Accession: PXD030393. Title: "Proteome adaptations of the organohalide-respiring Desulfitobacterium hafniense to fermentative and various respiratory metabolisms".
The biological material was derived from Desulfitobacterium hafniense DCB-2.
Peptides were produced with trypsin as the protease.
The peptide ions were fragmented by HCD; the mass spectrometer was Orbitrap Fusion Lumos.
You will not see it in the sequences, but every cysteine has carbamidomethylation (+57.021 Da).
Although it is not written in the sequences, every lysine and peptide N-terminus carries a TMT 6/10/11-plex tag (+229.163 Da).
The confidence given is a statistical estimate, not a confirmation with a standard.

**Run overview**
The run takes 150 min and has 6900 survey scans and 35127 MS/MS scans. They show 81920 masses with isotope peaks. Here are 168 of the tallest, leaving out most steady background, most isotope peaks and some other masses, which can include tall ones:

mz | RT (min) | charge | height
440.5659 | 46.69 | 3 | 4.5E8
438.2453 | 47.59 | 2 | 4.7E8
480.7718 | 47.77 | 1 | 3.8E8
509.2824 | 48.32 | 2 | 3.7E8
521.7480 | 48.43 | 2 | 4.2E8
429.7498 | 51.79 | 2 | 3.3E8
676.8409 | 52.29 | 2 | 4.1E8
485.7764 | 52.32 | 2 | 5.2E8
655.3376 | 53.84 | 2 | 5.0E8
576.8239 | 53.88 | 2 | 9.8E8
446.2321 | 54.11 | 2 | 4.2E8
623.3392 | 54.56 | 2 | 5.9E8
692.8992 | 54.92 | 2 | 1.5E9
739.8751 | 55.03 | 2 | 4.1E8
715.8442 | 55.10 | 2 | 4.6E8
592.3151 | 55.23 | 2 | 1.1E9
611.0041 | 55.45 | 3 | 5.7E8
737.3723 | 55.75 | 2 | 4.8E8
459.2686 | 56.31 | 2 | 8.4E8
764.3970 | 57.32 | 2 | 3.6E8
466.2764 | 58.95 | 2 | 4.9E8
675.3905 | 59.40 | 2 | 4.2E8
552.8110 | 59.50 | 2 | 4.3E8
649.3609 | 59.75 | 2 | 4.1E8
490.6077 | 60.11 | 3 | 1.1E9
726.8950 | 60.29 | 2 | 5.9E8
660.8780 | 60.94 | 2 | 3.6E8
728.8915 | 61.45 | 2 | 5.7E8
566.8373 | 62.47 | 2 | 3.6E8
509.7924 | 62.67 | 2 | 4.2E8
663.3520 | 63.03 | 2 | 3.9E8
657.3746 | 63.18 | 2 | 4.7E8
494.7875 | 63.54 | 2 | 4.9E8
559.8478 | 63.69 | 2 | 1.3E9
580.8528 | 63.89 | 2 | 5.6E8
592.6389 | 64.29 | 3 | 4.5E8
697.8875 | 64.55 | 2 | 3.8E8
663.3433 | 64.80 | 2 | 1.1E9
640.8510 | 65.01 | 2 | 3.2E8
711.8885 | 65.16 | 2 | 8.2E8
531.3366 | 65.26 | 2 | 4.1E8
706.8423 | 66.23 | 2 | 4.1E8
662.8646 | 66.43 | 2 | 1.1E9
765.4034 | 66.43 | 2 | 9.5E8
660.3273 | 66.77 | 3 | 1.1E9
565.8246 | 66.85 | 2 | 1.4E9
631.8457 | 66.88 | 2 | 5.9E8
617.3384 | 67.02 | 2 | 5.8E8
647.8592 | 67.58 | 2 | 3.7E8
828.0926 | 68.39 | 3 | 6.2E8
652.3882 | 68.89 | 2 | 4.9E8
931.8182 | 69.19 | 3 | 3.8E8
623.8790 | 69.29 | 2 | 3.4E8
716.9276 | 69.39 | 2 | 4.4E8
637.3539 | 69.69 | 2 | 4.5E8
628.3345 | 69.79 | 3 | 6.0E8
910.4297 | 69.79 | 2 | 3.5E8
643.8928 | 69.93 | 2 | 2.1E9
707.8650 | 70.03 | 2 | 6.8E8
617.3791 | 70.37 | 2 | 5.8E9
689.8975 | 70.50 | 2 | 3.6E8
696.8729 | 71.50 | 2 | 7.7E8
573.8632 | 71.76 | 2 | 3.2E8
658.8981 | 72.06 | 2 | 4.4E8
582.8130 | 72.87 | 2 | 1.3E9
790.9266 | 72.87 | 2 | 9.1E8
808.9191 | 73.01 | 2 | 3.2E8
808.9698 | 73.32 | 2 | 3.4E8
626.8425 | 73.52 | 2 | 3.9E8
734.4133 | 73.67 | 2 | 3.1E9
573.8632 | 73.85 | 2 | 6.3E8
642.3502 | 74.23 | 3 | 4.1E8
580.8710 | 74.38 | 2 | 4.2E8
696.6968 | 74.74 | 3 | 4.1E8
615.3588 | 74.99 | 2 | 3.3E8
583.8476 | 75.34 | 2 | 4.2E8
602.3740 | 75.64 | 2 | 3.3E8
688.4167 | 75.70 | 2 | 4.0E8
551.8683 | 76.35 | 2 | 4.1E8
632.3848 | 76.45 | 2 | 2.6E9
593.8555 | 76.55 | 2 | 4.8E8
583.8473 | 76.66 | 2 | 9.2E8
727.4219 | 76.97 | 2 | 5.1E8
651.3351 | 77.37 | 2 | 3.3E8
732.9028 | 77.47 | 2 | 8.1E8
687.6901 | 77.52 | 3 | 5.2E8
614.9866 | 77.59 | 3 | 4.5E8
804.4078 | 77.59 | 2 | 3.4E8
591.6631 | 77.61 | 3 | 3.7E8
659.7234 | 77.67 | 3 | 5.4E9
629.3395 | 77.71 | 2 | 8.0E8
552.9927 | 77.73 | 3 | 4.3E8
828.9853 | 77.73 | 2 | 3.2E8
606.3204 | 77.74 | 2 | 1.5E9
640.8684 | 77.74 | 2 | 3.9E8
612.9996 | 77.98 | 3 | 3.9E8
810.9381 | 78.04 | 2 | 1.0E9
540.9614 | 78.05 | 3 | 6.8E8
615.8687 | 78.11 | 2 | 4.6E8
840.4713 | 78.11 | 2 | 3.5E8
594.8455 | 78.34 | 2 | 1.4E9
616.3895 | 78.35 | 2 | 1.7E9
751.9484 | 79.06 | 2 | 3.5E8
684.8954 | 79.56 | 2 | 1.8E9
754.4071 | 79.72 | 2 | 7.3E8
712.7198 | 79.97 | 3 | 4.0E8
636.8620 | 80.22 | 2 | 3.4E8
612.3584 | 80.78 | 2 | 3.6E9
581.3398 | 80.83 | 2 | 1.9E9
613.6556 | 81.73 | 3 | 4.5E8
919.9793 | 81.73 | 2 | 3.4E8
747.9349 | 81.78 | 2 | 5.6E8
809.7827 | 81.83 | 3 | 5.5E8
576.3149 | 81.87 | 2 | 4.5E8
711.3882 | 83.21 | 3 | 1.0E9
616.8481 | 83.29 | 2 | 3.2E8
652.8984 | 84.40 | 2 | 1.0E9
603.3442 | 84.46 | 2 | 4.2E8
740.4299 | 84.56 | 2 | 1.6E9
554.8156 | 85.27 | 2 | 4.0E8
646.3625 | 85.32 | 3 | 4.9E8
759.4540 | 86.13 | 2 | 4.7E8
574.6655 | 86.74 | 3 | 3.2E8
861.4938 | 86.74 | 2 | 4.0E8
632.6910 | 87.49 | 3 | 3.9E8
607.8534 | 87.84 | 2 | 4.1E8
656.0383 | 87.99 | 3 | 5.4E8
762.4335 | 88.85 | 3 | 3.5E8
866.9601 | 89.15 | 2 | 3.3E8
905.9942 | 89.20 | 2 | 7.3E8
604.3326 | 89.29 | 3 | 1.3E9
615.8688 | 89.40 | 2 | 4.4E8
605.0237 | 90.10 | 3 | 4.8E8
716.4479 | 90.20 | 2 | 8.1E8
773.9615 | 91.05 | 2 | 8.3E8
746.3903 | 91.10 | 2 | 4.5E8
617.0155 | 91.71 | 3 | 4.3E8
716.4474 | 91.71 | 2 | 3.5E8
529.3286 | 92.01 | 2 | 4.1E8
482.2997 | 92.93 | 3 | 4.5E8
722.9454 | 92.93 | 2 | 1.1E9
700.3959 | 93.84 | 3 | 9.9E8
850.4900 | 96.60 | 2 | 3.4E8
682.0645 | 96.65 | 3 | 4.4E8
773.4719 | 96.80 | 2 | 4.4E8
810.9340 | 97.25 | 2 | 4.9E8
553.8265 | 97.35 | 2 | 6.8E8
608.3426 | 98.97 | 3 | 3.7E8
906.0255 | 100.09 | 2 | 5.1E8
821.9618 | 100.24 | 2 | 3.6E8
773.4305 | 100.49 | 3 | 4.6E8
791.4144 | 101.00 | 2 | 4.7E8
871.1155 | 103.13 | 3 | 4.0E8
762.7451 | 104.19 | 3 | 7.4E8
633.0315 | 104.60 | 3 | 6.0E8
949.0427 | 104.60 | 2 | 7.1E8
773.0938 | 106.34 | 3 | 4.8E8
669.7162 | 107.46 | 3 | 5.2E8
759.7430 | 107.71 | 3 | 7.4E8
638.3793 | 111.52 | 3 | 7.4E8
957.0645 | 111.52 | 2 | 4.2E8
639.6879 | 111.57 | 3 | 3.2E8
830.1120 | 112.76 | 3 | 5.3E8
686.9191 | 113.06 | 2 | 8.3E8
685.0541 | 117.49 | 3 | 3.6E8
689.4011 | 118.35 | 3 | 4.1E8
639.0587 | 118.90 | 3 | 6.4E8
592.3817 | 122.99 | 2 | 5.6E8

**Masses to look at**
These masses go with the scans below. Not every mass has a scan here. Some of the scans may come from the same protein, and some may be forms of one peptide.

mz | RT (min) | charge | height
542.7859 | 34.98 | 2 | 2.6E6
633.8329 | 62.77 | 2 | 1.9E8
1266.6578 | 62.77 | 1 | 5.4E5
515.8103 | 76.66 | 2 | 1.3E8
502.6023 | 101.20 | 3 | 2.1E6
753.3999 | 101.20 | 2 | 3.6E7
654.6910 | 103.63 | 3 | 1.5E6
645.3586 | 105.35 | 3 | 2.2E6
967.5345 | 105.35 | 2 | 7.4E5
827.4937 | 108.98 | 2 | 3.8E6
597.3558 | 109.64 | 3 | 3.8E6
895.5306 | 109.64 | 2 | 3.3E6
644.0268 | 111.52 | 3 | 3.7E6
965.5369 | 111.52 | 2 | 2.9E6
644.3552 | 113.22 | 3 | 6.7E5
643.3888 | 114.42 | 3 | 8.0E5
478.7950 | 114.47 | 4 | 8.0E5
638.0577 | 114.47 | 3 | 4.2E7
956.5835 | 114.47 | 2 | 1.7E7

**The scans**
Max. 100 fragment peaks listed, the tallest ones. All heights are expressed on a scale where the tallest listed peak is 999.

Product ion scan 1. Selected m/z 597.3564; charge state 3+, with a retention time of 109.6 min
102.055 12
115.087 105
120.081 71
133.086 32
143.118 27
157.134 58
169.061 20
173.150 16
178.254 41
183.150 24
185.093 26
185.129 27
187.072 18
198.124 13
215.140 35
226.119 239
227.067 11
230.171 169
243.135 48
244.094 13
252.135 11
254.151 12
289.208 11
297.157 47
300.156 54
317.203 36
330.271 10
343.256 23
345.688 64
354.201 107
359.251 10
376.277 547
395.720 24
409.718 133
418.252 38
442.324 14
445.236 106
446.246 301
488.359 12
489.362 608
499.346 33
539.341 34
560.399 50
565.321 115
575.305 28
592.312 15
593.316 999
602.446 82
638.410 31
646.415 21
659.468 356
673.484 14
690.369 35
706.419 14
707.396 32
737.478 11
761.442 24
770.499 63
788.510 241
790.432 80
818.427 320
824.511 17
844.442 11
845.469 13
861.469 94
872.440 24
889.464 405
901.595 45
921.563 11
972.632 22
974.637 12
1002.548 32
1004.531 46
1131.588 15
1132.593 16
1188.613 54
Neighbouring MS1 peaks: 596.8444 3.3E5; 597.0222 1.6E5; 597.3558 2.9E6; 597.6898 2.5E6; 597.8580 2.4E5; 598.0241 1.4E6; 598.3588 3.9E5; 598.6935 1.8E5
Interpreted peaks: 376.28 is y1 +K; 489.36 is y2 +L; 602.45 is y3 +I; 659.47 is y4 +G; 788.51 is y5 +E; 901.60 is y6 +I; 972.63 is y7 +A; 317.20 is b1 +S; 446.25 is b2 +E; 593.32 is b3 +F; 690.37 is b4 +P; 818.43 is b5 +Q; 889.46 is b6 +A; 1002.55 is b7 +I; 1131.59 is b8 +E; 1188.61 is b9 +G; 359.25 is y1-17; 770.50 is y5-18; 575.31 is b3-18; 872.44 is b6-17; 289.21 is a1; 418.25 is a2; 565.32 is a3; 790.43 is a5; 861.47 is a6; 157.13 is internal AI-28; 169.06 is internal EG-18; 185.13 is internal AI; 187.07 is internal EG; 198.12 is internal PQ-28; 215.14 is internal IE-28; 226.12 is internal PQ; 243.14 is internal IE; 297.16 is internal PQA; 300.16 is internal IEG; 102.06 is immonium E; 120.08 is immonium F; 230.17 is intact tag; 1132.59 is b8 iso1
Shortlist:
- SEFPQAIEGILK (confidence 99%)
Protein: D-lactate dehydrogenase (Cytochrome) (Dhaf_4382, B8FVI5)

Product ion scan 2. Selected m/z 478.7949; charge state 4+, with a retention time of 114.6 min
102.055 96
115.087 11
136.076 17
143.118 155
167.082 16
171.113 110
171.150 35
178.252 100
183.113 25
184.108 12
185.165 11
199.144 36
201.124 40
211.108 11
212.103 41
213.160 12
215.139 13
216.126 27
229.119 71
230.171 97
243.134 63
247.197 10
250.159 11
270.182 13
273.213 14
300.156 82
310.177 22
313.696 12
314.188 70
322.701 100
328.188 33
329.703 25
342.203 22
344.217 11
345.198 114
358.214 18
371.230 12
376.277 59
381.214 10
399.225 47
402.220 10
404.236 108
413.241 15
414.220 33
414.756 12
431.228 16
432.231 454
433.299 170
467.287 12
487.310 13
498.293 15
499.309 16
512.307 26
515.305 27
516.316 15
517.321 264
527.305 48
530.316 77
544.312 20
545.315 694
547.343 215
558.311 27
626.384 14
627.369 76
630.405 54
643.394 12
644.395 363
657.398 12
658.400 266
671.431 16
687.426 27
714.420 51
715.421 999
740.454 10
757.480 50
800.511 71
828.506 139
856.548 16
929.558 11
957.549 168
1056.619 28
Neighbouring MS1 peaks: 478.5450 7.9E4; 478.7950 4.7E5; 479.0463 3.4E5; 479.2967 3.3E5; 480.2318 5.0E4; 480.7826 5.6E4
Interpreted peaks: 376.28 is y1 +K; 433.30 is y2 +G; 547.34 is y3 +N; 644.40 is y4 +P; 322.70 is y4^2+; 757.48 is y5 +L; 856.55 is y6 +V; 345.20 is b1 +D; 432.23 is b2 +S; 545.32 is b3 +I; 658.40 is b4 +L; 715.42 is b5 +G; 828.51 is b6 +L; 957.55 is b7 +E; 1056.62 is b8 +V; 530.32 is y3-17; 626.38 is y4-18; 627.37 is y4-17; 314.19 is y4-17^2+; 740.45 is y5-17; 414.22 is b2-18; 527.31 is b3-18; 404.24 is a2; 517.32 is a3; 630.41 is a4; 687.43 is a5; 800.51 is a6; 929.56 is a7; 143.12 is internal LG-28; 171.11 is internal LG; 171.15 is internal VV-28; 183.11 is internal SI-18; 184.11 is internal PN-28; 185.17 is internal VL-28; 199.14 is internal VV; 201.12 is internal SI; 211.11 is internal EV-18; 212.10 is internal PN; 213.16 is internal VL; 215.14 is internal LE-28; 229.12 is internal EV; 243.13 is internal LE; 300.16 is internal GLE; 310.18 is internal EVV-18; 328.19 is internal EVV; 342.20 is internal LEV; 371.23 is internal SILG; 399.23 is internal GLEV; 413.24 is internal LGLE; 102.06 is immonium E; 230.17 is intact tag
Shortlist:
- DSILGLEVVLPNGK (confidence 99%)
Protein: D-lactate dehydrogenase (Cytochrome) (Dhaf_4382, B8FVI5)

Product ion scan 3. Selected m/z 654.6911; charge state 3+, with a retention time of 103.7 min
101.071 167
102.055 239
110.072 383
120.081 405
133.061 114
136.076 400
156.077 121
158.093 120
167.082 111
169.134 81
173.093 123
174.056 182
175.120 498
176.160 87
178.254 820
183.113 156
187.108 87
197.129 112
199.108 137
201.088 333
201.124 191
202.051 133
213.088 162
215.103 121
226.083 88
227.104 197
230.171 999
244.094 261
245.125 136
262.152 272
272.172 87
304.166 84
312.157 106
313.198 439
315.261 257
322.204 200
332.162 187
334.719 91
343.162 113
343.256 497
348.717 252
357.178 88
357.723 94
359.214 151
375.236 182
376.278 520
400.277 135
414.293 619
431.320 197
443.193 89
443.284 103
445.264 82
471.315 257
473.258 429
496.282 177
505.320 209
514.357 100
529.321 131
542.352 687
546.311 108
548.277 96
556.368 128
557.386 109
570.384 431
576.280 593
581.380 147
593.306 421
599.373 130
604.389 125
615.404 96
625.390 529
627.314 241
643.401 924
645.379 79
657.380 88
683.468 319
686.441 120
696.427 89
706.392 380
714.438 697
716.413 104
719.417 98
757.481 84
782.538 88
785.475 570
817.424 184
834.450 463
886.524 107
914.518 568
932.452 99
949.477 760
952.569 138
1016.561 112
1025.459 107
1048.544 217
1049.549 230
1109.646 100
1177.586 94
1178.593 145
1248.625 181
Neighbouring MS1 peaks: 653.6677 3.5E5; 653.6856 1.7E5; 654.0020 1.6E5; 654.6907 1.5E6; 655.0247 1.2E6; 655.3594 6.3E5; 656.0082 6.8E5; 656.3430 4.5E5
Interpreted peaks: 175.12 is y1 +R; 262.15 is y2 +S; 375.24 is y3 +L; 593.31 is y4 +W(diox); 706.39 is y5 +I; 834.45 is y6 +Q; 949.48 is y7 +D; 1048.54 is y8 +V; 1177.59 is y9 +E; 1248.63 is y10 +A; 343.26 is b1 +I; 414.29 is b2 +A; 542.35 is b3 +Q; 643.40 is b4 +T; 714.44 is b5 +A; 785.48 is b6 +A; 914.52 is b7 +E; 158.09 is y1-17; 245.13 is y2-17; 576.28 is y4-17; 817.42 is y6-17; 932.45 is y7-17; 625.39 is b4-18; 696.43 is b5-18; 315.26 is a1; 514.36 is a3; 615.40 is a4; 686.44 is a5; 757.48 is a6; 886.52 is a7; 173.09 is internal TA; 183.11 is internal LS-18; 187.11 is internal VD-28; 201.09 is internal AE; 201.12 is internal LS; 215.10 is internal VD; 244.09 is internal DQ; 304.17 is internal IW(diox)-28; 332.16 is internal IW(diox); 343.16 is internal VDQ; 357.18 is internal DQI; 101.07 is immonium Q; 102.06 is immonium E; 230.17 is intact tag; 1049.55 is y8 iso1
Shortlist:
- IAQTAAEVDQIW(diox)LSR (confidence 90%)
Protein: D-lactate dehydrogenase (Cytochrome) (Dhaf_4382, B8FVI5)

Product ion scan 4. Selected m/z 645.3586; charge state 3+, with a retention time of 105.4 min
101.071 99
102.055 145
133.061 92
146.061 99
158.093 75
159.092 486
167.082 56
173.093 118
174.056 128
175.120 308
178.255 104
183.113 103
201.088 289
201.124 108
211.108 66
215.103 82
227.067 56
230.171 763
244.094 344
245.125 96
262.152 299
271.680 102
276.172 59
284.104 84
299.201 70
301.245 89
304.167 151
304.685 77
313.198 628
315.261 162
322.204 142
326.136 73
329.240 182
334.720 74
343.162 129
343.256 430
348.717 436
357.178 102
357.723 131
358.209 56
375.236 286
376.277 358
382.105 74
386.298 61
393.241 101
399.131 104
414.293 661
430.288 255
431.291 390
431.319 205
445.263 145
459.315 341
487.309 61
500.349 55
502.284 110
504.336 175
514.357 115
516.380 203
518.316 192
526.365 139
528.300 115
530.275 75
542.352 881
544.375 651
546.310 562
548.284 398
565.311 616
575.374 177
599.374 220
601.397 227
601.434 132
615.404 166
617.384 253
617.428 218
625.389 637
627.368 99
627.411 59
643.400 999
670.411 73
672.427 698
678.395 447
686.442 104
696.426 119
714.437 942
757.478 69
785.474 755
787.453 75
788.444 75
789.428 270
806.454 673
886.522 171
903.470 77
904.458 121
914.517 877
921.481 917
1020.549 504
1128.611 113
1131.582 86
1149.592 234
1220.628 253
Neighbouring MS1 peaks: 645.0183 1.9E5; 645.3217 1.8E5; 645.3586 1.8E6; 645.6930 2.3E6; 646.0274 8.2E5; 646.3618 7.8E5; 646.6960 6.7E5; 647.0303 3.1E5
Against scan 3, the neutral mass is about 28.00 Da lighter. Recurring here: scan 3's b3, b4, b5, b6, b7, y1, y2 and y3. Moved by the same mass: scan 3's y4 to 565.31, y5 to 678.40, y6 to 806.45, y7 to 921.48, y8 to 1020.55.
Interpreted peaks: 175.12 is y1 +R; 262.15 is y2 +S; 375.24 is y3 +L; 565.31 is y4 +W(kyn); 678.40 is y5 +I; 806.45 is y6 +Q; 921.48 is y7 +D; 1020.55 is y8 +V; 1149.59 is y9 +E; 1220.63 is y10 +A; 343.26 is b1 +I; 414.29 is b2 +A; 542.35 is b3 +Q; 643.40 is b4 +T; 714.44 is b5 +A; 785.47 is b6 +A; 914.52 is b7 +E; 1128.61 is b9 +VD; 158.09 is y1-17; 245.13 is y2-17; 358.21 is y3-17; 548.28 is y4-17; 788.44 is y6-18; 789.43 is y6-17; 903.47 is y7-18; 904.46 is y7-17; 1131.58 is y9-18; 625.39 is b4-18; 696.43 is b5-18; 315.26 is a1; 386.30 is a2; 514.36 is a3; 615.40 is a4; 686.44 is a5; 757.48 is a6; 886.52 is a7; 173.09 is internal TA; 183.11 is internal LS-18; 201.09 is internal AE; 201.12 is internal LS; 215.10 is internal VD; 244.09 is internal DQ; 276.17 is internal IW(kyn)-28; 304.17 is internal IW(kyn); 343.16 is internal VDQ; 357.18 is internal DQI; 101.07 is immonium Q; 102.06 is immonium E; 159.09 is immonium W; 230.17 is intact tag
Shortlist:
- IAQTAAEVDQIW(kyn)LSR (confidence 90%)
Protein: D-lactate dehydrogenase (Cytochrome) (Dhaf_4382, B8FVI5)

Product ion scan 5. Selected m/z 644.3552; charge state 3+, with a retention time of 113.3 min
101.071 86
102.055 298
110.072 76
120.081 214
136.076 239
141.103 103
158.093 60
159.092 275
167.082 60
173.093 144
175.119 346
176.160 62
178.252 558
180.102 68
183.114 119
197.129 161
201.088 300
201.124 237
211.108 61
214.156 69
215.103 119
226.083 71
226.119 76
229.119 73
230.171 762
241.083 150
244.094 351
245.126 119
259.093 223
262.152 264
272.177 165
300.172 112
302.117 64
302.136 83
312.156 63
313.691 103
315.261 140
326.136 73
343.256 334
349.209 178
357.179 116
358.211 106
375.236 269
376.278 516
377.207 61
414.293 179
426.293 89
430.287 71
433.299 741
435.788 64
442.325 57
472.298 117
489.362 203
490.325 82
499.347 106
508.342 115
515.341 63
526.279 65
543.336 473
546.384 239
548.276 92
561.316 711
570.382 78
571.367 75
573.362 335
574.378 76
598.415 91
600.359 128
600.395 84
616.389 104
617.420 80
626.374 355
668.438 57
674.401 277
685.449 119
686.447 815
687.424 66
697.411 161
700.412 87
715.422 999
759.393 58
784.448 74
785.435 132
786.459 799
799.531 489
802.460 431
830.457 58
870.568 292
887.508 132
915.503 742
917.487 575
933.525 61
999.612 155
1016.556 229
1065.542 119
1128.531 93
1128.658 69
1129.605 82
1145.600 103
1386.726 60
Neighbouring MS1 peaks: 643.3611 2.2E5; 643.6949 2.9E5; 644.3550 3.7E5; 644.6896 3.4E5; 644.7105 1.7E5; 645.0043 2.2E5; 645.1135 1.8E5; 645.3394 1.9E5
Compared with scan 4, this peptide measures about 3.01 Da lighter. Recurring here: that scan's b1, b2, y1, y2 and y3.
Interpreted peaks: 175.12 is y1 +R; 262.15 is y2 +S; 375.24 is y3 +L; 561.32 is y4 +W; 674.40 is y5 +I; 802.46 is y6 +Q; 917.49 is y7 +D; 1016.56 is y8 +V; 1145.60 is y9 +E; 759.39 is y13^2+; 343.26 is b1 +I; 414.29 is b2 +A; 543.34 is b3 +Q(deam); 715.42 is b5 +TA; 786.46 is b6 +A; 915.50 is b7 +E; 1129.61 is b9 +VD; 158.09 is y1-17; 245.13 is y2-17; 358.21 is y3-17; 784.45 is y6-18; 785.44 is y6-17; 626.37 is b4-18; 697.41 is b5-18; 315.26 is a1; 515.34 is a3; 687.42 is a5; 887.51 is a7; 173.09 is internal TA; 183.11 is internal LS-18; 201.09 is internal AQ(deam); 201.12 is internal LS; 211.11 is internal EV-18; 215.10 is internal VD; 229.12 is internal EV; 244.09 is internal DQ; 272.18 is internal IW-28; 300.17 is internal IW; 302.14 is internal AQ(deam)T; 357.18 is internal DQI; 101.07 is immonium Q; 102.06 is immonium E; 159.09 is immonium W; 230.17 is intact tag
Shortlist:
- IAQ(deam)TAAEVDQIWLSR (confidence 99%)
Protein: D-lactate dehydrogenase (Cytochrome) (Dhaf_4382, B8FVI5)

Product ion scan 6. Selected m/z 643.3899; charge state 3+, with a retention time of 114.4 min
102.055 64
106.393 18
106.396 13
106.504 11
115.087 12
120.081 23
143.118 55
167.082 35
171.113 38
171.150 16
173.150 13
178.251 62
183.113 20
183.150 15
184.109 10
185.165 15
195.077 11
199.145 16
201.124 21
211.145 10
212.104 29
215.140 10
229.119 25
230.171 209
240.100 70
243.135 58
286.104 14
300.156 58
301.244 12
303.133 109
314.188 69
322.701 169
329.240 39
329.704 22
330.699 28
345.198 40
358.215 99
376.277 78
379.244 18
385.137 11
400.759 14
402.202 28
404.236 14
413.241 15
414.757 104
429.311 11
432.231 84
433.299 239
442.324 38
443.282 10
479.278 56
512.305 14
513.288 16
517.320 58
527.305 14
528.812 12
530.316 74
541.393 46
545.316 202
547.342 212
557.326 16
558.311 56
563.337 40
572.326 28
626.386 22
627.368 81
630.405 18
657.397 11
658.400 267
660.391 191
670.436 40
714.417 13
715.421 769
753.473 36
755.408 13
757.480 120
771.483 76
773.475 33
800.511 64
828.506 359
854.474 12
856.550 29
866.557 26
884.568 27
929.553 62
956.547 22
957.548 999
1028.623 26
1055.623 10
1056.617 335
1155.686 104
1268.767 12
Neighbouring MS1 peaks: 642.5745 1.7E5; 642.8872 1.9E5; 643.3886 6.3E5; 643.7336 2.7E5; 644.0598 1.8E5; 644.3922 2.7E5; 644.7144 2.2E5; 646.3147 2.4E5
Relative to scan 2, the neutral mass is about 16.00 Da heavier. The peaks in common include that scan's b4, b5, b6, b7, b8, y1, y2 and y3. Shifted by that mass, divided by the ion's charge: that scan's y4 to 660.39, y4^2+ to 330.70, y5 to 773.48.
Interpreted peaks: 376.28 is y1 +K; 433.30 is y2 +G; 547.34 is y3 +N; 660.39 is y4 +P(ox); 330.70 is y4^2+; 773.48 is y5 +L; 345.20 is b1 +D; 432.23 is b2 +S; 545.32 is b3 +I; 658.40 is b4 +L; 715.42 is b5 +G; 828.51 is b6 +L; 957.55 is b7 +E; 1056.62 is b8 +V; 1155.69 is b9 +V; 1268.77 is b10 +L; 530.32 is y3-17; 627.37 is y10-17^2+; 527.31 is b3-18; 404.24 is a2; 517.32 is a3; 630.41 is a4; 800.51 is a6; 929.55 is a7; 1028.62 is a8; 143.12 is internal LG-28; 171.11 is internal LG; 171.15 is internal VV-28; 183.11 is internal SI-18; 199.15 is internal VV; 201.12 is internal SI; 215.14 is internal LE-28; 229.12 is internal EV; 243.14 is internal LE; 300.16 is internal GLE; 413.24 is internal LGLE; 102.06 is immonium E; 230.17 is intact tag
Shortlist:
- DSILGLEVVLP(ox)NGK (confidence 70%)
Protein: D-lactate dehydrogenase (Cytochrome) (Dhaf_4382, B8FVI5), if the peptide is right

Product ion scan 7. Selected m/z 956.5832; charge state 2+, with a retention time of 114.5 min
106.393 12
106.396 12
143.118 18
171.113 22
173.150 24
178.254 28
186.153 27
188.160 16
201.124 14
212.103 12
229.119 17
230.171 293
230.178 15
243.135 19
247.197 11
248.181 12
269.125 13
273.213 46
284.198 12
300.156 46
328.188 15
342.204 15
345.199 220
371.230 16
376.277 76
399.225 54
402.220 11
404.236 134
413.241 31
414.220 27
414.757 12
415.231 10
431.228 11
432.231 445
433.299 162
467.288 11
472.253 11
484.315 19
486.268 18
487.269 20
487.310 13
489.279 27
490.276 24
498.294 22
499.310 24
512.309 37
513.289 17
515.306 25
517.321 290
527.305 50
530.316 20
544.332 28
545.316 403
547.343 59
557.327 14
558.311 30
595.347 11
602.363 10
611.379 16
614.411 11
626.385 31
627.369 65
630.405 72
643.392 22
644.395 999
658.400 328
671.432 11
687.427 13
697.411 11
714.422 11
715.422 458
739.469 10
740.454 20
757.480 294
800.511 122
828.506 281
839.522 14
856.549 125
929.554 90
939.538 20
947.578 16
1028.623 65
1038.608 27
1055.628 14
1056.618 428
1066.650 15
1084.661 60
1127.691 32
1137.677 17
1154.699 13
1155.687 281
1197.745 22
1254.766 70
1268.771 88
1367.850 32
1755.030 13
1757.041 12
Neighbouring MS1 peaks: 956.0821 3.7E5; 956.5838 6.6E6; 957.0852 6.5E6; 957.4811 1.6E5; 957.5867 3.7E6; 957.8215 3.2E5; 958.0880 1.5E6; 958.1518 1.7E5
The same neutral mass as scan 2, in a different charge state and at about the same time. The peaks in common include scan 2's b6, b8, y1, y2, y3, y4, y5 and y6.
Interpreted peaks: 376.28 is y1 +K; 433.30 is y2 +G; 547.34 is y3 +N; 644.40 is y4 +P; 757.48 is y5 +L; 856.55 is y6 +V; 1084.66 is y8 +EV; 1197.75 is y9 +L; 1254.77 is y10 +G; 1367.85 is y11 +L; 345.20 is b1 +D; 432.23 is b2 +S; 545.32 is b3 +I; 658.40 is b4 +L; 715.42 is b5 +G; 828.51 is b6 +L; 1056.62 is b8 +EV; 1155.69 is b9 +V; 1268.77 is b10 +L; 530.32 is y3-17; 626.39 is y4-18; 627.37 is y4-17; 740.45 is y5-17; 839.52 is y6-17; 1066.65 is y8-18; 414.22 is b2-18; 527.31 is b3-18; 697.41 is b5-18; 939.54 is b7-18; 1038.61 is b8-18; 1137.68 is b9-18; 404.24 is a2; 517.32 is a3; 630.41 is a4; 687.43 is a5; 800.51 is a6; 1028.62 is a8; 1127.69 is a9; 947.58 is precursor-18^2+; 143.12 is internal LG-28; 171.11 is internal LG; 201.12 is internal SI; 212.10 is internal PN; 229.12 is internal EV; 243.14 is internal LE; 269.13 is internal PNG; 284.20 is internal ILG; 300.16 is internal GLE; 328.19 is internal EVV; 342.20 is internal LEV; 371.23 is internal SILG; 399.23 is internal GLEV; 413.24 is internal LGLE; 230.17 is intact tag
Shortlist:
- DSILGLEVVLPNGK (confidence 99%)
Protein: D-lactate dehydrogenase (Cytochrome) (Dhaf_4382, B8FVI5)

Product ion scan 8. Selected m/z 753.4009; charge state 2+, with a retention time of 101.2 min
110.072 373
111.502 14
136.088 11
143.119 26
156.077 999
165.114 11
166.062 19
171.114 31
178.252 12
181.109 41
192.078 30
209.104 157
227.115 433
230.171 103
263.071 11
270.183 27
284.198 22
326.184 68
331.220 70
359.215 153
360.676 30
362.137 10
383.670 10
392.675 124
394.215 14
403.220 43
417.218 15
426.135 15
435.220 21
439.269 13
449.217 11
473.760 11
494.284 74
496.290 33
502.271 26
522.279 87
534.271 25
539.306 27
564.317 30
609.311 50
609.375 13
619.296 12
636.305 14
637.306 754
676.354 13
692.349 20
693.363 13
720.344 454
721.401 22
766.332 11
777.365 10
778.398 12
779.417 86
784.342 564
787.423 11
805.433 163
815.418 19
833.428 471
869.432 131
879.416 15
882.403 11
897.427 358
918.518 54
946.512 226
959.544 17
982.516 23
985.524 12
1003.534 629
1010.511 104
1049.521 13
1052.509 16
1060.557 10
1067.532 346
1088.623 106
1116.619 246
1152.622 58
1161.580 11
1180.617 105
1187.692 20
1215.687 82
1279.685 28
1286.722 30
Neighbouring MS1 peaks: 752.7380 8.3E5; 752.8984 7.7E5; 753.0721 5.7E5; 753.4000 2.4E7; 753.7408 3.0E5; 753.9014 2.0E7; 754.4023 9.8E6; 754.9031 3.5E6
Interpreted peaks: 156.08 is y1 +H; 227.12 is y2 +A; 326.18 is y3 +V; 439.27 is y4 +L; 496.29 is y5 +G; 609.38 is y6 +I; 359.22 is b1 +E; 522.28 is b2 +Y; 637.31 is b3 +D; 784.34 is b4 +M(ox); 897.43 is b5 +I; 1010.51 is b6 +I; 1067.53 is b7 +G; 1180.62 is b8 +L; 1279.69 is b9 +V; 209.10 is y2-18; 619.30 is b3-18; 720.34 is b4-64; 766.33 is b4-18; 833.43 is b5-64; 879.42 is b5-18; 946.51 is b6-64; 1003.53 is b7-64; 1049.52 is b7-18; 1116.62 is b8-64; 1215.69 is b9-64; 1286.72 is b10-64; 331.22 is a1; 494.28 is a2; 609.31 is a3; 869.43 is a5; 982.52 is a6; 1152.62 is a8; 721.40 is precursor-64^2+; 143.12 is internal IG-28; 171.11 is internal IG; 263.07 is internal DM(ox); 270.18 is internal GLV; 284.20 is internal IIG; 426.14 is internal YDM(ox); 110.07 is immonium H; 230.17 is intact tag
Shortlist:
- EYDM(ox)IIGLVAH (confidence 99%)
Protein: D-lactate dehydrogenase (Cytochrome) (Dhaf_4382, B8FVI5)

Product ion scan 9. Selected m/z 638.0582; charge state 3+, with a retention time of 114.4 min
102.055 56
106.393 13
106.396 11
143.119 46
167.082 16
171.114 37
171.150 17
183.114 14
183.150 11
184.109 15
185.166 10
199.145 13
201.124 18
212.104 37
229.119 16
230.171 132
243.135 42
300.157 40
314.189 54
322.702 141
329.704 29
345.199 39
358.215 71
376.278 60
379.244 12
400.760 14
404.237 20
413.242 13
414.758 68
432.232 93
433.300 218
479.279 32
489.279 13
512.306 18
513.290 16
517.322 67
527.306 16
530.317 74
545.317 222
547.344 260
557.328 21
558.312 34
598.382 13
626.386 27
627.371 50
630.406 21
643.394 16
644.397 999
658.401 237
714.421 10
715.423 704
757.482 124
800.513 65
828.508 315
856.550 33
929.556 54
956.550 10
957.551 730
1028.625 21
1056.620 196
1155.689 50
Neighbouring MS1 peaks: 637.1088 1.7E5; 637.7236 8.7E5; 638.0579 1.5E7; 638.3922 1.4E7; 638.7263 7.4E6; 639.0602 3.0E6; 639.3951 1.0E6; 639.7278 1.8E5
The same neutral mass as scan 7, in a different charge state and at about the same time. The peaks in common include scan 7's b8, b9, y1, y2, y3, y4, y5 and y6.
Interpreted peaks: 376.28 is y1 +K; 433.30 is y2 +G; 547.34 is y3 +N; 644.40 is y4 +P; 322.70 is y4^2+; 757.48 is y5 +L; 379.24 is y5^2+; 856.55 is y6 +V; 345.20 is b1 +D; 432.23 is b2 +S; 545.32 is b3 +I; 658.40 is b4 +L; 715.42 is b5 +G; 828.51 is b6 +L; 957.55 is b7 +E; 1056.62 is b8 +V; 1155.69 is b9 +V; 530.32 is y3-17; 626.39 is y4-18; 627.37 is y4-17; 314.19 is y4-17^2+; 527.31 is b3-18; 404.24 is a2; 517.32 is a3; 630.41 is a4; 800.51 is a6; 929.56 is a7; 1028.63 is a8; 143.12 is internal LG-28; 171.11 is internal LG; 171.15 is internal VV-28; 183.11 is internal SI-18; 184.11 is internal PN-28; 199.15 is internal VV; 201.12 is internal SI; 212.10 is internal PN; 229.12 is internal EV; 243.14 is internal LE; 300.16 is internal GLE; 413.24 is internal LGLE; 102.06 is immonium E; 230.17 is intact tag
Shortlist:
- DSILGLEVVLPNGK (confidence 99%)
Protein: D-lactate dehydrogenase (Cytochrome) (Dhaf_4382, B8FVI5)

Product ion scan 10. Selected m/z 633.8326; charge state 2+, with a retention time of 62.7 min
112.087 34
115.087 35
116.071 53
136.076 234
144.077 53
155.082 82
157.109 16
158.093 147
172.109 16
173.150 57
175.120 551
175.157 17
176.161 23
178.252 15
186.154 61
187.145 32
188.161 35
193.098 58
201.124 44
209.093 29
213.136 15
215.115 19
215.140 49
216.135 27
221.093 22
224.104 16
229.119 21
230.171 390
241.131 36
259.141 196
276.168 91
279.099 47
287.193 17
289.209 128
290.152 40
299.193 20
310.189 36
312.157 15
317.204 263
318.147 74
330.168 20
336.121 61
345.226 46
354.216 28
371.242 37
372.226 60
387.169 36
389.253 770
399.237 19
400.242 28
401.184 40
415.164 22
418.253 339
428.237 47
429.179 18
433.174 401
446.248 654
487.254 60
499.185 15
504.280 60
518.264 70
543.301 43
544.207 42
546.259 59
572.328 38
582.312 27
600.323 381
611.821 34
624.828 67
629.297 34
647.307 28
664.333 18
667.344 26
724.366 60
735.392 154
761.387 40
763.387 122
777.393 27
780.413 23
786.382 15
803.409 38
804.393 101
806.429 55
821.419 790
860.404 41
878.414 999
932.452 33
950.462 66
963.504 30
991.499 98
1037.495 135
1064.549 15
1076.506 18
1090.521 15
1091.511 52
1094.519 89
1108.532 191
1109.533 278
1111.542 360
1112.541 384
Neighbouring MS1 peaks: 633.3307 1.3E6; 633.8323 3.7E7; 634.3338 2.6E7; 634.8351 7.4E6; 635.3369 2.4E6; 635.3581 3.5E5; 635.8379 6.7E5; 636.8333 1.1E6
Interpreted peaks: 175.12 is y1 +R; 276.17 is y2 +T; 389.25 is y3 +L; 504.28 is y4 +D; 667.34 is y5 +Y; 724.37 is y6 +G; 821.42 is y7 +P; 950.46 is y8 +E; 317.20 is b1 +S; 446.25 is b2 +E; 543.30 is b3 +P; 600.32 is b4 +G; 763.39 is b5 +Y; 878.41 is b6 +D; 991.50 is b7 +L; 157.11 is y1-18; 158.09 is y1-17; 259.14 is y2-17; 371.24 is y3-18; 372.23 is y3-17; 487.25 is y4-17; 803.41 is y7-18; 804.39 is y7-17; 932.45 is y8-18; 428.24 is b2-18; 582.31 is b4-18; 860.40 is b6-18; 289.21 is a1; 418.25 is a2; 572.33 is a4; 735.39 is a5; 963.50 is a7; 624.83 is precursor-18^2+; 155.08 is internal PG; 187.15 is internal LT-28; 193.10 is internal GY-28; 201.12 is internal DL-28; 215.14 is internal LT; 221.09 is internal GY; 229.12 is internal DL; 279.10 is internal YD; 312.16 is internal DLT-18; 318.15 is internal PGY; 330.17 is internal DLT; 336.12 is internal GYD; 433.17 is internal PGYD; 546.26 is internal PGYDL; 647.31 is internal PGYDLT; 112.09 is immonium R-17; 136.08 is immonium Y; 230.17 is intact tag
Shortlist:
- SEPGYDLTR (confidence 99%)
Protein: D-lactate dehydrogenase (Cytochrome) (Dhaf_4382, B8FVI5)

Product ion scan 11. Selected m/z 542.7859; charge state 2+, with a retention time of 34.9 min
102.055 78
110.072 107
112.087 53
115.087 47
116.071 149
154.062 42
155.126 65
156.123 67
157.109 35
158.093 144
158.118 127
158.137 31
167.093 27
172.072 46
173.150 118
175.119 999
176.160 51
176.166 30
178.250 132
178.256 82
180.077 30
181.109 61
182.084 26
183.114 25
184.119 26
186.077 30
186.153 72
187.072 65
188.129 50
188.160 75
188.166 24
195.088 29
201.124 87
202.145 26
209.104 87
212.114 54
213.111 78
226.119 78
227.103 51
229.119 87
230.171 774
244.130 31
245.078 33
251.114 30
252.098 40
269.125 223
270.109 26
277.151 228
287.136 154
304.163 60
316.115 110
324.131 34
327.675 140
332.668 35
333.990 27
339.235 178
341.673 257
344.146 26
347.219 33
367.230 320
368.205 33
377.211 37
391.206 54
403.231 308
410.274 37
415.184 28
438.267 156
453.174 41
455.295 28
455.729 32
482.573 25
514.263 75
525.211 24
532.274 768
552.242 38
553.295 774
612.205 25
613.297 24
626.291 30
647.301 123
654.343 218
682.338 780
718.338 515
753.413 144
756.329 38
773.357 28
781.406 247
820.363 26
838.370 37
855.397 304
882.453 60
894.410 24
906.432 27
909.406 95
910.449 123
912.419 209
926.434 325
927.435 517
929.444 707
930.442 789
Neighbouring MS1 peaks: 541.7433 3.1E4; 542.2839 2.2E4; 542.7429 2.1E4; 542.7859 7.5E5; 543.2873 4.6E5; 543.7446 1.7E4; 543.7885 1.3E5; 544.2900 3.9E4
Interpreted peaks: 175.12 is y1 +R; 304.16 is y2 +E; 403.23 is y3 +V; 532.27 is y4 +E; 647.30 is y5 +D; 718.34 is y6 +A; 367.23 is b1 +H; 438.27 is b2 +A; 553.30 is b3 +D; 682.34 is b4 +E; 341.67 is b4^2+; 781.41 is b5 +V; 391.21 is b5^2+; 910.45 is b6 +E; 455.73 is b6^2+; 157.11 is y1-18; 158.09 is y1-17; 287.14 is y2-17; 514.26 is y4-18; 332.67 is b4-18^2+; 339.24 is a1; 410.27 is a2; 654.34 is a4; 753.41 is a5; 882.45 is a6; 187.07 is internal AD; 201.12 is internal EV-28; 229.12 is internal EV; 245.08 is internal DE; 316.12 is internal ADE; 344.15 is internal DEV; 415.18 is internal ADEV; 102.06 is immonium E; 110.07 is immonium H; 112.09 is immonium R-17; 230.17 is intact tag
Shortlist:
- HADEVER (confidence 99%)
Protein: D-lactate dehydrogenase (Cytochrome) (Dhaf_4382, B8FVI5)

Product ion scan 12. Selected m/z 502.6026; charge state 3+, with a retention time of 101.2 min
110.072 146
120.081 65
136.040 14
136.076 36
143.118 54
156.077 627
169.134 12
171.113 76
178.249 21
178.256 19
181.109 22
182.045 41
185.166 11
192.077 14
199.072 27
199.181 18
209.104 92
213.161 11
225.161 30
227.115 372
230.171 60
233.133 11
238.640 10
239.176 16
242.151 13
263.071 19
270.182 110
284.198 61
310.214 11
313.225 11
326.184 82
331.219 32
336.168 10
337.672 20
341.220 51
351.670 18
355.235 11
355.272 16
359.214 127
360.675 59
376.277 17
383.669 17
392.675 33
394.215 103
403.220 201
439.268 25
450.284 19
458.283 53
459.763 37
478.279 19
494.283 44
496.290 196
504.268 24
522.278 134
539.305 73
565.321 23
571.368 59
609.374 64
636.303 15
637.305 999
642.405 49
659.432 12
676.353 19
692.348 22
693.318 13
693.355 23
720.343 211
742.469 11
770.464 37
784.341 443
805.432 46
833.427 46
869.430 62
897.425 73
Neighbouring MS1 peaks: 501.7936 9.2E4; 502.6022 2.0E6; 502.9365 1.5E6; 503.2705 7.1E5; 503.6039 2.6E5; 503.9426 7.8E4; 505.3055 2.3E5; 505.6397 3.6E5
Same neutral mass as scan 8, at another charge and at about the same time. The peaks in common include scan 8's b4, b5, y1, y2, y3, y4, y5 and y6.
Interpreted peaks: 156.08 is y1 +H; 227.12 is y2 +A; 326.18 is y3 +V; 439.27 is y4 +L; 496.29 is y5 +G; 609.37 is y6 +I; 359.21 is b1 +E; 522.28 is b2 +Y; 637.31 is b3 +D; 784.34 is b4 +M(ox); 897.43 is b5 +I; 209.10 is y2-18; 504.27 is b2-18; 720.34 is b4-64; 833.43 is b5-64; 331.22 is a1; 494.28 is a2; 869.43 is a5; 143.12 is internal IG-28; 171.11 is internal IG; 185.17 is internal LV-28; 213.16 is internal LV; 263.07 is internal DM(ox); 270.18 is internal GLV; 284.20 is internal IIG; 341.22 is internal GLVA; 110.07 is immonium H; 136.08 is immonium Y; 230.17 is intact tag
Shortlist:
- EYDM(ox)IIGLVAH (confidence 99%)
Protein: D-lactate dehydrogenase (Cytochrome) (Dhaf_4382, B8FVI5)

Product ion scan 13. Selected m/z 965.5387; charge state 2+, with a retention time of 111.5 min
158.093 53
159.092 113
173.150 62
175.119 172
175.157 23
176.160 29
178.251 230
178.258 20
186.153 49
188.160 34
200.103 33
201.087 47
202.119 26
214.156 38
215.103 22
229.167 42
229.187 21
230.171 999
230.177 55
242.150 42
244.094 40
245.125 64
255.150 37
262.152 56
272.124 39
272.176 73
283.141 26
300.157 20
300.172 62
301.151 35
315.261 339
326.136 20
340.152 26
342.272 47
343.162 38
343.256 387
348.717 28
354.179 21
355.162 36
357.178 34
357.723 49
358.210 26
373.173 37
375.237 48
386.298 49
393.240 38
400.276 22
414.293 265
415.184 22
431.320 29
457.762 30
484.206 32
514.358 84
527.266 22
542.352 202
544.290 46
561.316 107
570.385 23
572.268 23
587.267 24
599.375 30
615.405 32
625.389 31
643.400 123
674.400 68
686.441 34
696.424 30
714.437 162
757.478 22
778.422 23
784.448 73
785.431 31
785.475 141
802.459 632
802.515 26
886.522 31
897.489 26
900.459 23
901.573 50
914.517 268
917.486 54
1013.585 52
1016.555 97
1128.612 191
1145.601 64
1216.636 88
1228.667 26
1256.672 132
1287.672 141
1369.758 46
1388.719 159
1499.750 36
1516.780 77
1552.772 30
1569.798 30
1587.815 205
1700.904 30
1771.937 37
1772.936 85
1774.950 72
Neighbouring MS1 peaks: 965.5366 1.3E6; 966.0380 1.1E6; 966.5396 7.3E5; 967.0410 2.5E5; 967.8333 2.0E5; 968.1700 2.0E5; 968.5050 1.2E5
Relative to scan 5, the neutral mass is about 0.98 Da lighter. Shared peaks include scan 5's y2, y3, y4, y5, y6, y7, y8 and y9. Moved by the same mass: scan 5's b3 to 542.35, b5 to 714.44, b6 to 785.48, b7 to 914.52, b9 to 1128.61.
Interpreted peaks: 175.12 is y1 +R; 262.15 is y2 +S; 375.24 is y3 +L; 561.32 is y4 +W; 674.40 is y5 +I; 802.46 is y6 +Q; 917.49 is y7 +D; 1016.56 is y8 +V; 1145.60 is y9 +E; 1216.64 is y10 +A; 1287.67 is y11 +A; 1388.72 is y12 +T; 1516.78 is y13 +Q; 1587.82 is y14 +A; 343.26 is b1 +I; 414.29 is b2 +A; 542.35 is b3 +Q; 643.40 is b4 +T; 714.44 is b5 +A; 785.48 is b6 +A; 914.52 is b7 +E; 1013.59 is b8 +V; 1128.61 is b9 +D; 1256.67 is b10 +Q; 1369.76 is b11 +I; 158.09 is y1-17; 245.13 is y2-17; 358.21 is y3-17; 544.29 is y4-17; 784.45 is y6-18; 785.43 is y6-17; 900.46 is y7-17; 1499.75 is y13-17; 1569.80 is y14-18; 625.39 is b4-18; 696.42 is b5-18; 897.49 is b7-17; 315.26 is a1; 386.30 is a2; 514.36 is a3; 615.41 is a4; 686.44 is a5; 757.48 is a6; 886.52 is a7; 200.10 is internal AQ; 201.09 is internal AE; 214.16 is internal QI-28; 215.10 is internal VD; 242.15 is internal QI; 244.09 is internal DQ; 272.12 is internal AAE; 272.18 is internal IW-28; 283.14 is internal AQT-18; 300.16 is internal AEV; 300.17 is internal IW; 301.15 is internal AQT; 343.16 is internal VDQ; 357.18 is internal DQI; 373.17 is internal TAAE; 415.18 is internal AEVD; 159.09 is immonium W; 230.17 is intact tag
Shortlist:
- IAQTAAEVDQIWLSR (confidence 99%)
Protein: D-lactate dehydrogenase (Cytochrome) (Dhaf_4382, B8FVI5)

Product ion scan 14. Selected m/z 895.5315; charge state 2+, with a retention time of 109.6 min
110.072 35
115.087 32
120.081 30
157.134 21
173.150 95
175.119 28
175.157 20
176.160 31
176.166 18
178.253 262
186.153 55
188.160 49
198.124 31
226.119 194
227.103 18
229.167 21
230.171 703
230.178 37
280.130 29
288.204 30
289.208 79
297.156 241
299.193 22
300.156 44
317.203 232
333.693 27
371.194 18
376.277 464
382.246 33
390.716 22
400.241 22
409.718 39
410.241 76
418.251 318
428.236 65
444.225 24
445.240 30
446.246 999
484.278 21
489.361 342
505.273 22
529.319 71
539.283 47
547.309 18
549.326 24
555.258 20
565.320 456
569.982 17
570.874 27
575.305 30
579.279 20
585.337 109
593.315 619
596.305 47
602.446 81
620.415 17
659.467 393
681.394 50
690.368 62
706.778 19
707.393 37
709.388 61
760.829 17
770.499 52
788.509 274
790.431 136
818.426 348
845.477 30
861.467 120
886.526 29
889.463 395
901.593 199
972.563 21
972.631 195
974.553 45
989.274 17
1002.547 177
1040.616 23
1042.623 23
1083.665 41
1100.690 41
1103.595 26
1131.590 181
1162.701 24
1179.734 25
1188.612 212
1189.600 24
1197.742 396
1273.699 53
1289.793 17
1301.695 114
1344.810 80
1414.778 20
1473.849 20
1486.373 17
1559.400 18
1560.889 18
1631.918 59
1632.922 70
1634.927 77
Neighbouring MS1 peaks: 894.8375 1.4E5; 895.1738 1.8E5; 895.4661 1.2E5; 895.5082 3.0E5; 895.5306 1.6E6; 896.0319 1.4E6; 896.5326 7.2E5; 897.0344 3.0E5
The same neutral mass as scan 1, at another charge and at about the same time. Shared peaks include scan 1's b9, y1, y2, y3, y4, y5, y6 and y7.
Interpreted peaks: 376.28 is y1 +K; 489.36 is y2 +L; 602.45 is y3 +I; 659.47 is y4 +G; 788.51 is y5 +E; 901.59 is y6 +I; 972.63 is y7 +A; 1100.69 is y8 +Q; 1197.74 is y9 +P; 1344.81 is y10 +F; 1473.85 is y11 +E; 317.20 is b1 +S; 446.25 is b2 +E; 593.32 is b3 +F; 690.37 is b4 +P; 818.43 is b5 +Q; 889.46 is b6 +A; 1002.55 is b7 +I; 1131.59 is b8 +E; 1188.61 is b9 +G; 1301.70 is b10 +I; 1414.78 is b11 +L; 770.50 is y5-18; 1083.67 is y8-17; 1179.73 is y9-18; 428.24 is b2-18; 575.31 is b3-18; 289.21 is a1; 418.25 is a2; 565.32 is a3; 790.43 is a5; 861.47 is a6; 974.55 is a7; 1103.60 is a8; 1273.70 is a10; 886.53 is precursor-18^2+; 198.12 is internal PQ-28; 226.12 is internal PQ; 297.16 is internal PQA; 300.16 is internal IEG; 371.19 is internal AIEG; 410.24 is internal PQAI; 444.23 is internal FPQA; 539.28 is internal PQAIE; 596.31 is internal PQAIEG; 120.08 is immonium F; 230.17 is intact tag
Shortlist:
- SEFPQAIEGILK (confidence 99%)
Protein: D-lactate dehydrogenase (Cytochrome) (Dhaf_4382, B8FVI5)

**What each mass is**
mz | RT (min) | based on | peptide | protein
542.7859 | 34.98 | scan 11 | HADEVER | D-lactate dehydrogenase (Cytochrome) (B8FVI5)
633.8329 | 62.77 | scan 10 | SEPGYDLTR | D-lactate dehydrogenase (Cytochrome) (B8FVI5)
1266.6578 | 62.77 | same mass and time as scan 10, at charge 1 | SEPGYDLTR | D-lactate dehydrogenase (Cytochrome) (B8FVI5)
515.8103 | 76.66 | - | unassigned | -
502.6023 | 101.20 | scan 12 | EYDM(ox)IIGLVAH | D-lactate dehydrogenase (Cytochrome) (B8FVI5)
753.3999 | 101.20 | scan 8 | EYDM(ox)IIGLVAH | D-lactate dehydrogenase (Cytochrome) (B8FVI5)
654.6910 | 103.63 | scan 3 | IAQTAAEVDQIW(diox)LSR | D-lactate dehydrogenase (Cytochrome) (B8FVI5)
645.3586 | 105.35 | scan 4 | IAQTAAEVDQIW(kyn)LSR | D-lactate dehydrogenase (Cytochrome) (B8FVI5)
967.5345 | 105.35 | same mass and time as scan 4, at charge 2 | IAQTAAEVDQIW(kyn)LSR | D-lactate dehydrogenase (Cytochrome) (B8FVI5)
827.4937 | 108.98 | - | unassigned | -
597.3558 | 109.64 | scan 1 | SEFPQAIEGILK | D-lactate dehydrogenase (Cytochrome) (B8FVI5)
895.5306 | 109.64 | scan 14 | SEFPQAIEGILK | D-lactate dehydrogenase (Cytochrome) (B8FVI5)
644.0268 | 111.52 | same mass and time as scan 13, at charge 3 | IAQTAAEVDQIWLSR | D-lactate dehydrogenase (Cytochrome) (B8FVI5)
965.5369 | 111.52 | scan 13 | IAQTAAEVDQIWLSR | D-lactate dehydrogenase (Cytochrome) (B8FVI5)
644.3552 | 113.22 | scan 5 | IAQ(deam)TAAEVDQIWLSR | D-lactate dehydrogenase (Cytochrome) (B8FVI5)
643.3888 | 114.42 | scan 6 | DSILGLEVVLP(ox)NGK (uncertain) | D-lactate dehydrogenase (Cytochrome) (B8FVI5), if the peptide is right
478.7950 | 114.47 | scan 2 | DSILGLEVVLPNGK | D-lactate dehydrogenase (Cytochrome) (B8FVI5)
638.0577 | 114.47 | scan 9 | DSILGLEVVLPNGK | D-lactate dehydrogenase (Cytochrome) (B8FVI5)
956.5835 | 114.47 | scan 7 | DSILGLEVVLPNGK | D-lactate dehydrogenase (Cytochrome) (B8FVI5)

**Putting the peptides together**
- Scans 1, 2, 3, 4, 5, 7, 8, 9, 10, 11, 12, 13 and 14: 6 peptides of D-lactate dehydrogenase (Cytochrome) (Dhaf_4382, B8FVI5). These scans cover residues 161-174, 185-193, 308-322, 346-357, 361-371 and 387-393 of its 459 residues. Scan 6 may belong here too.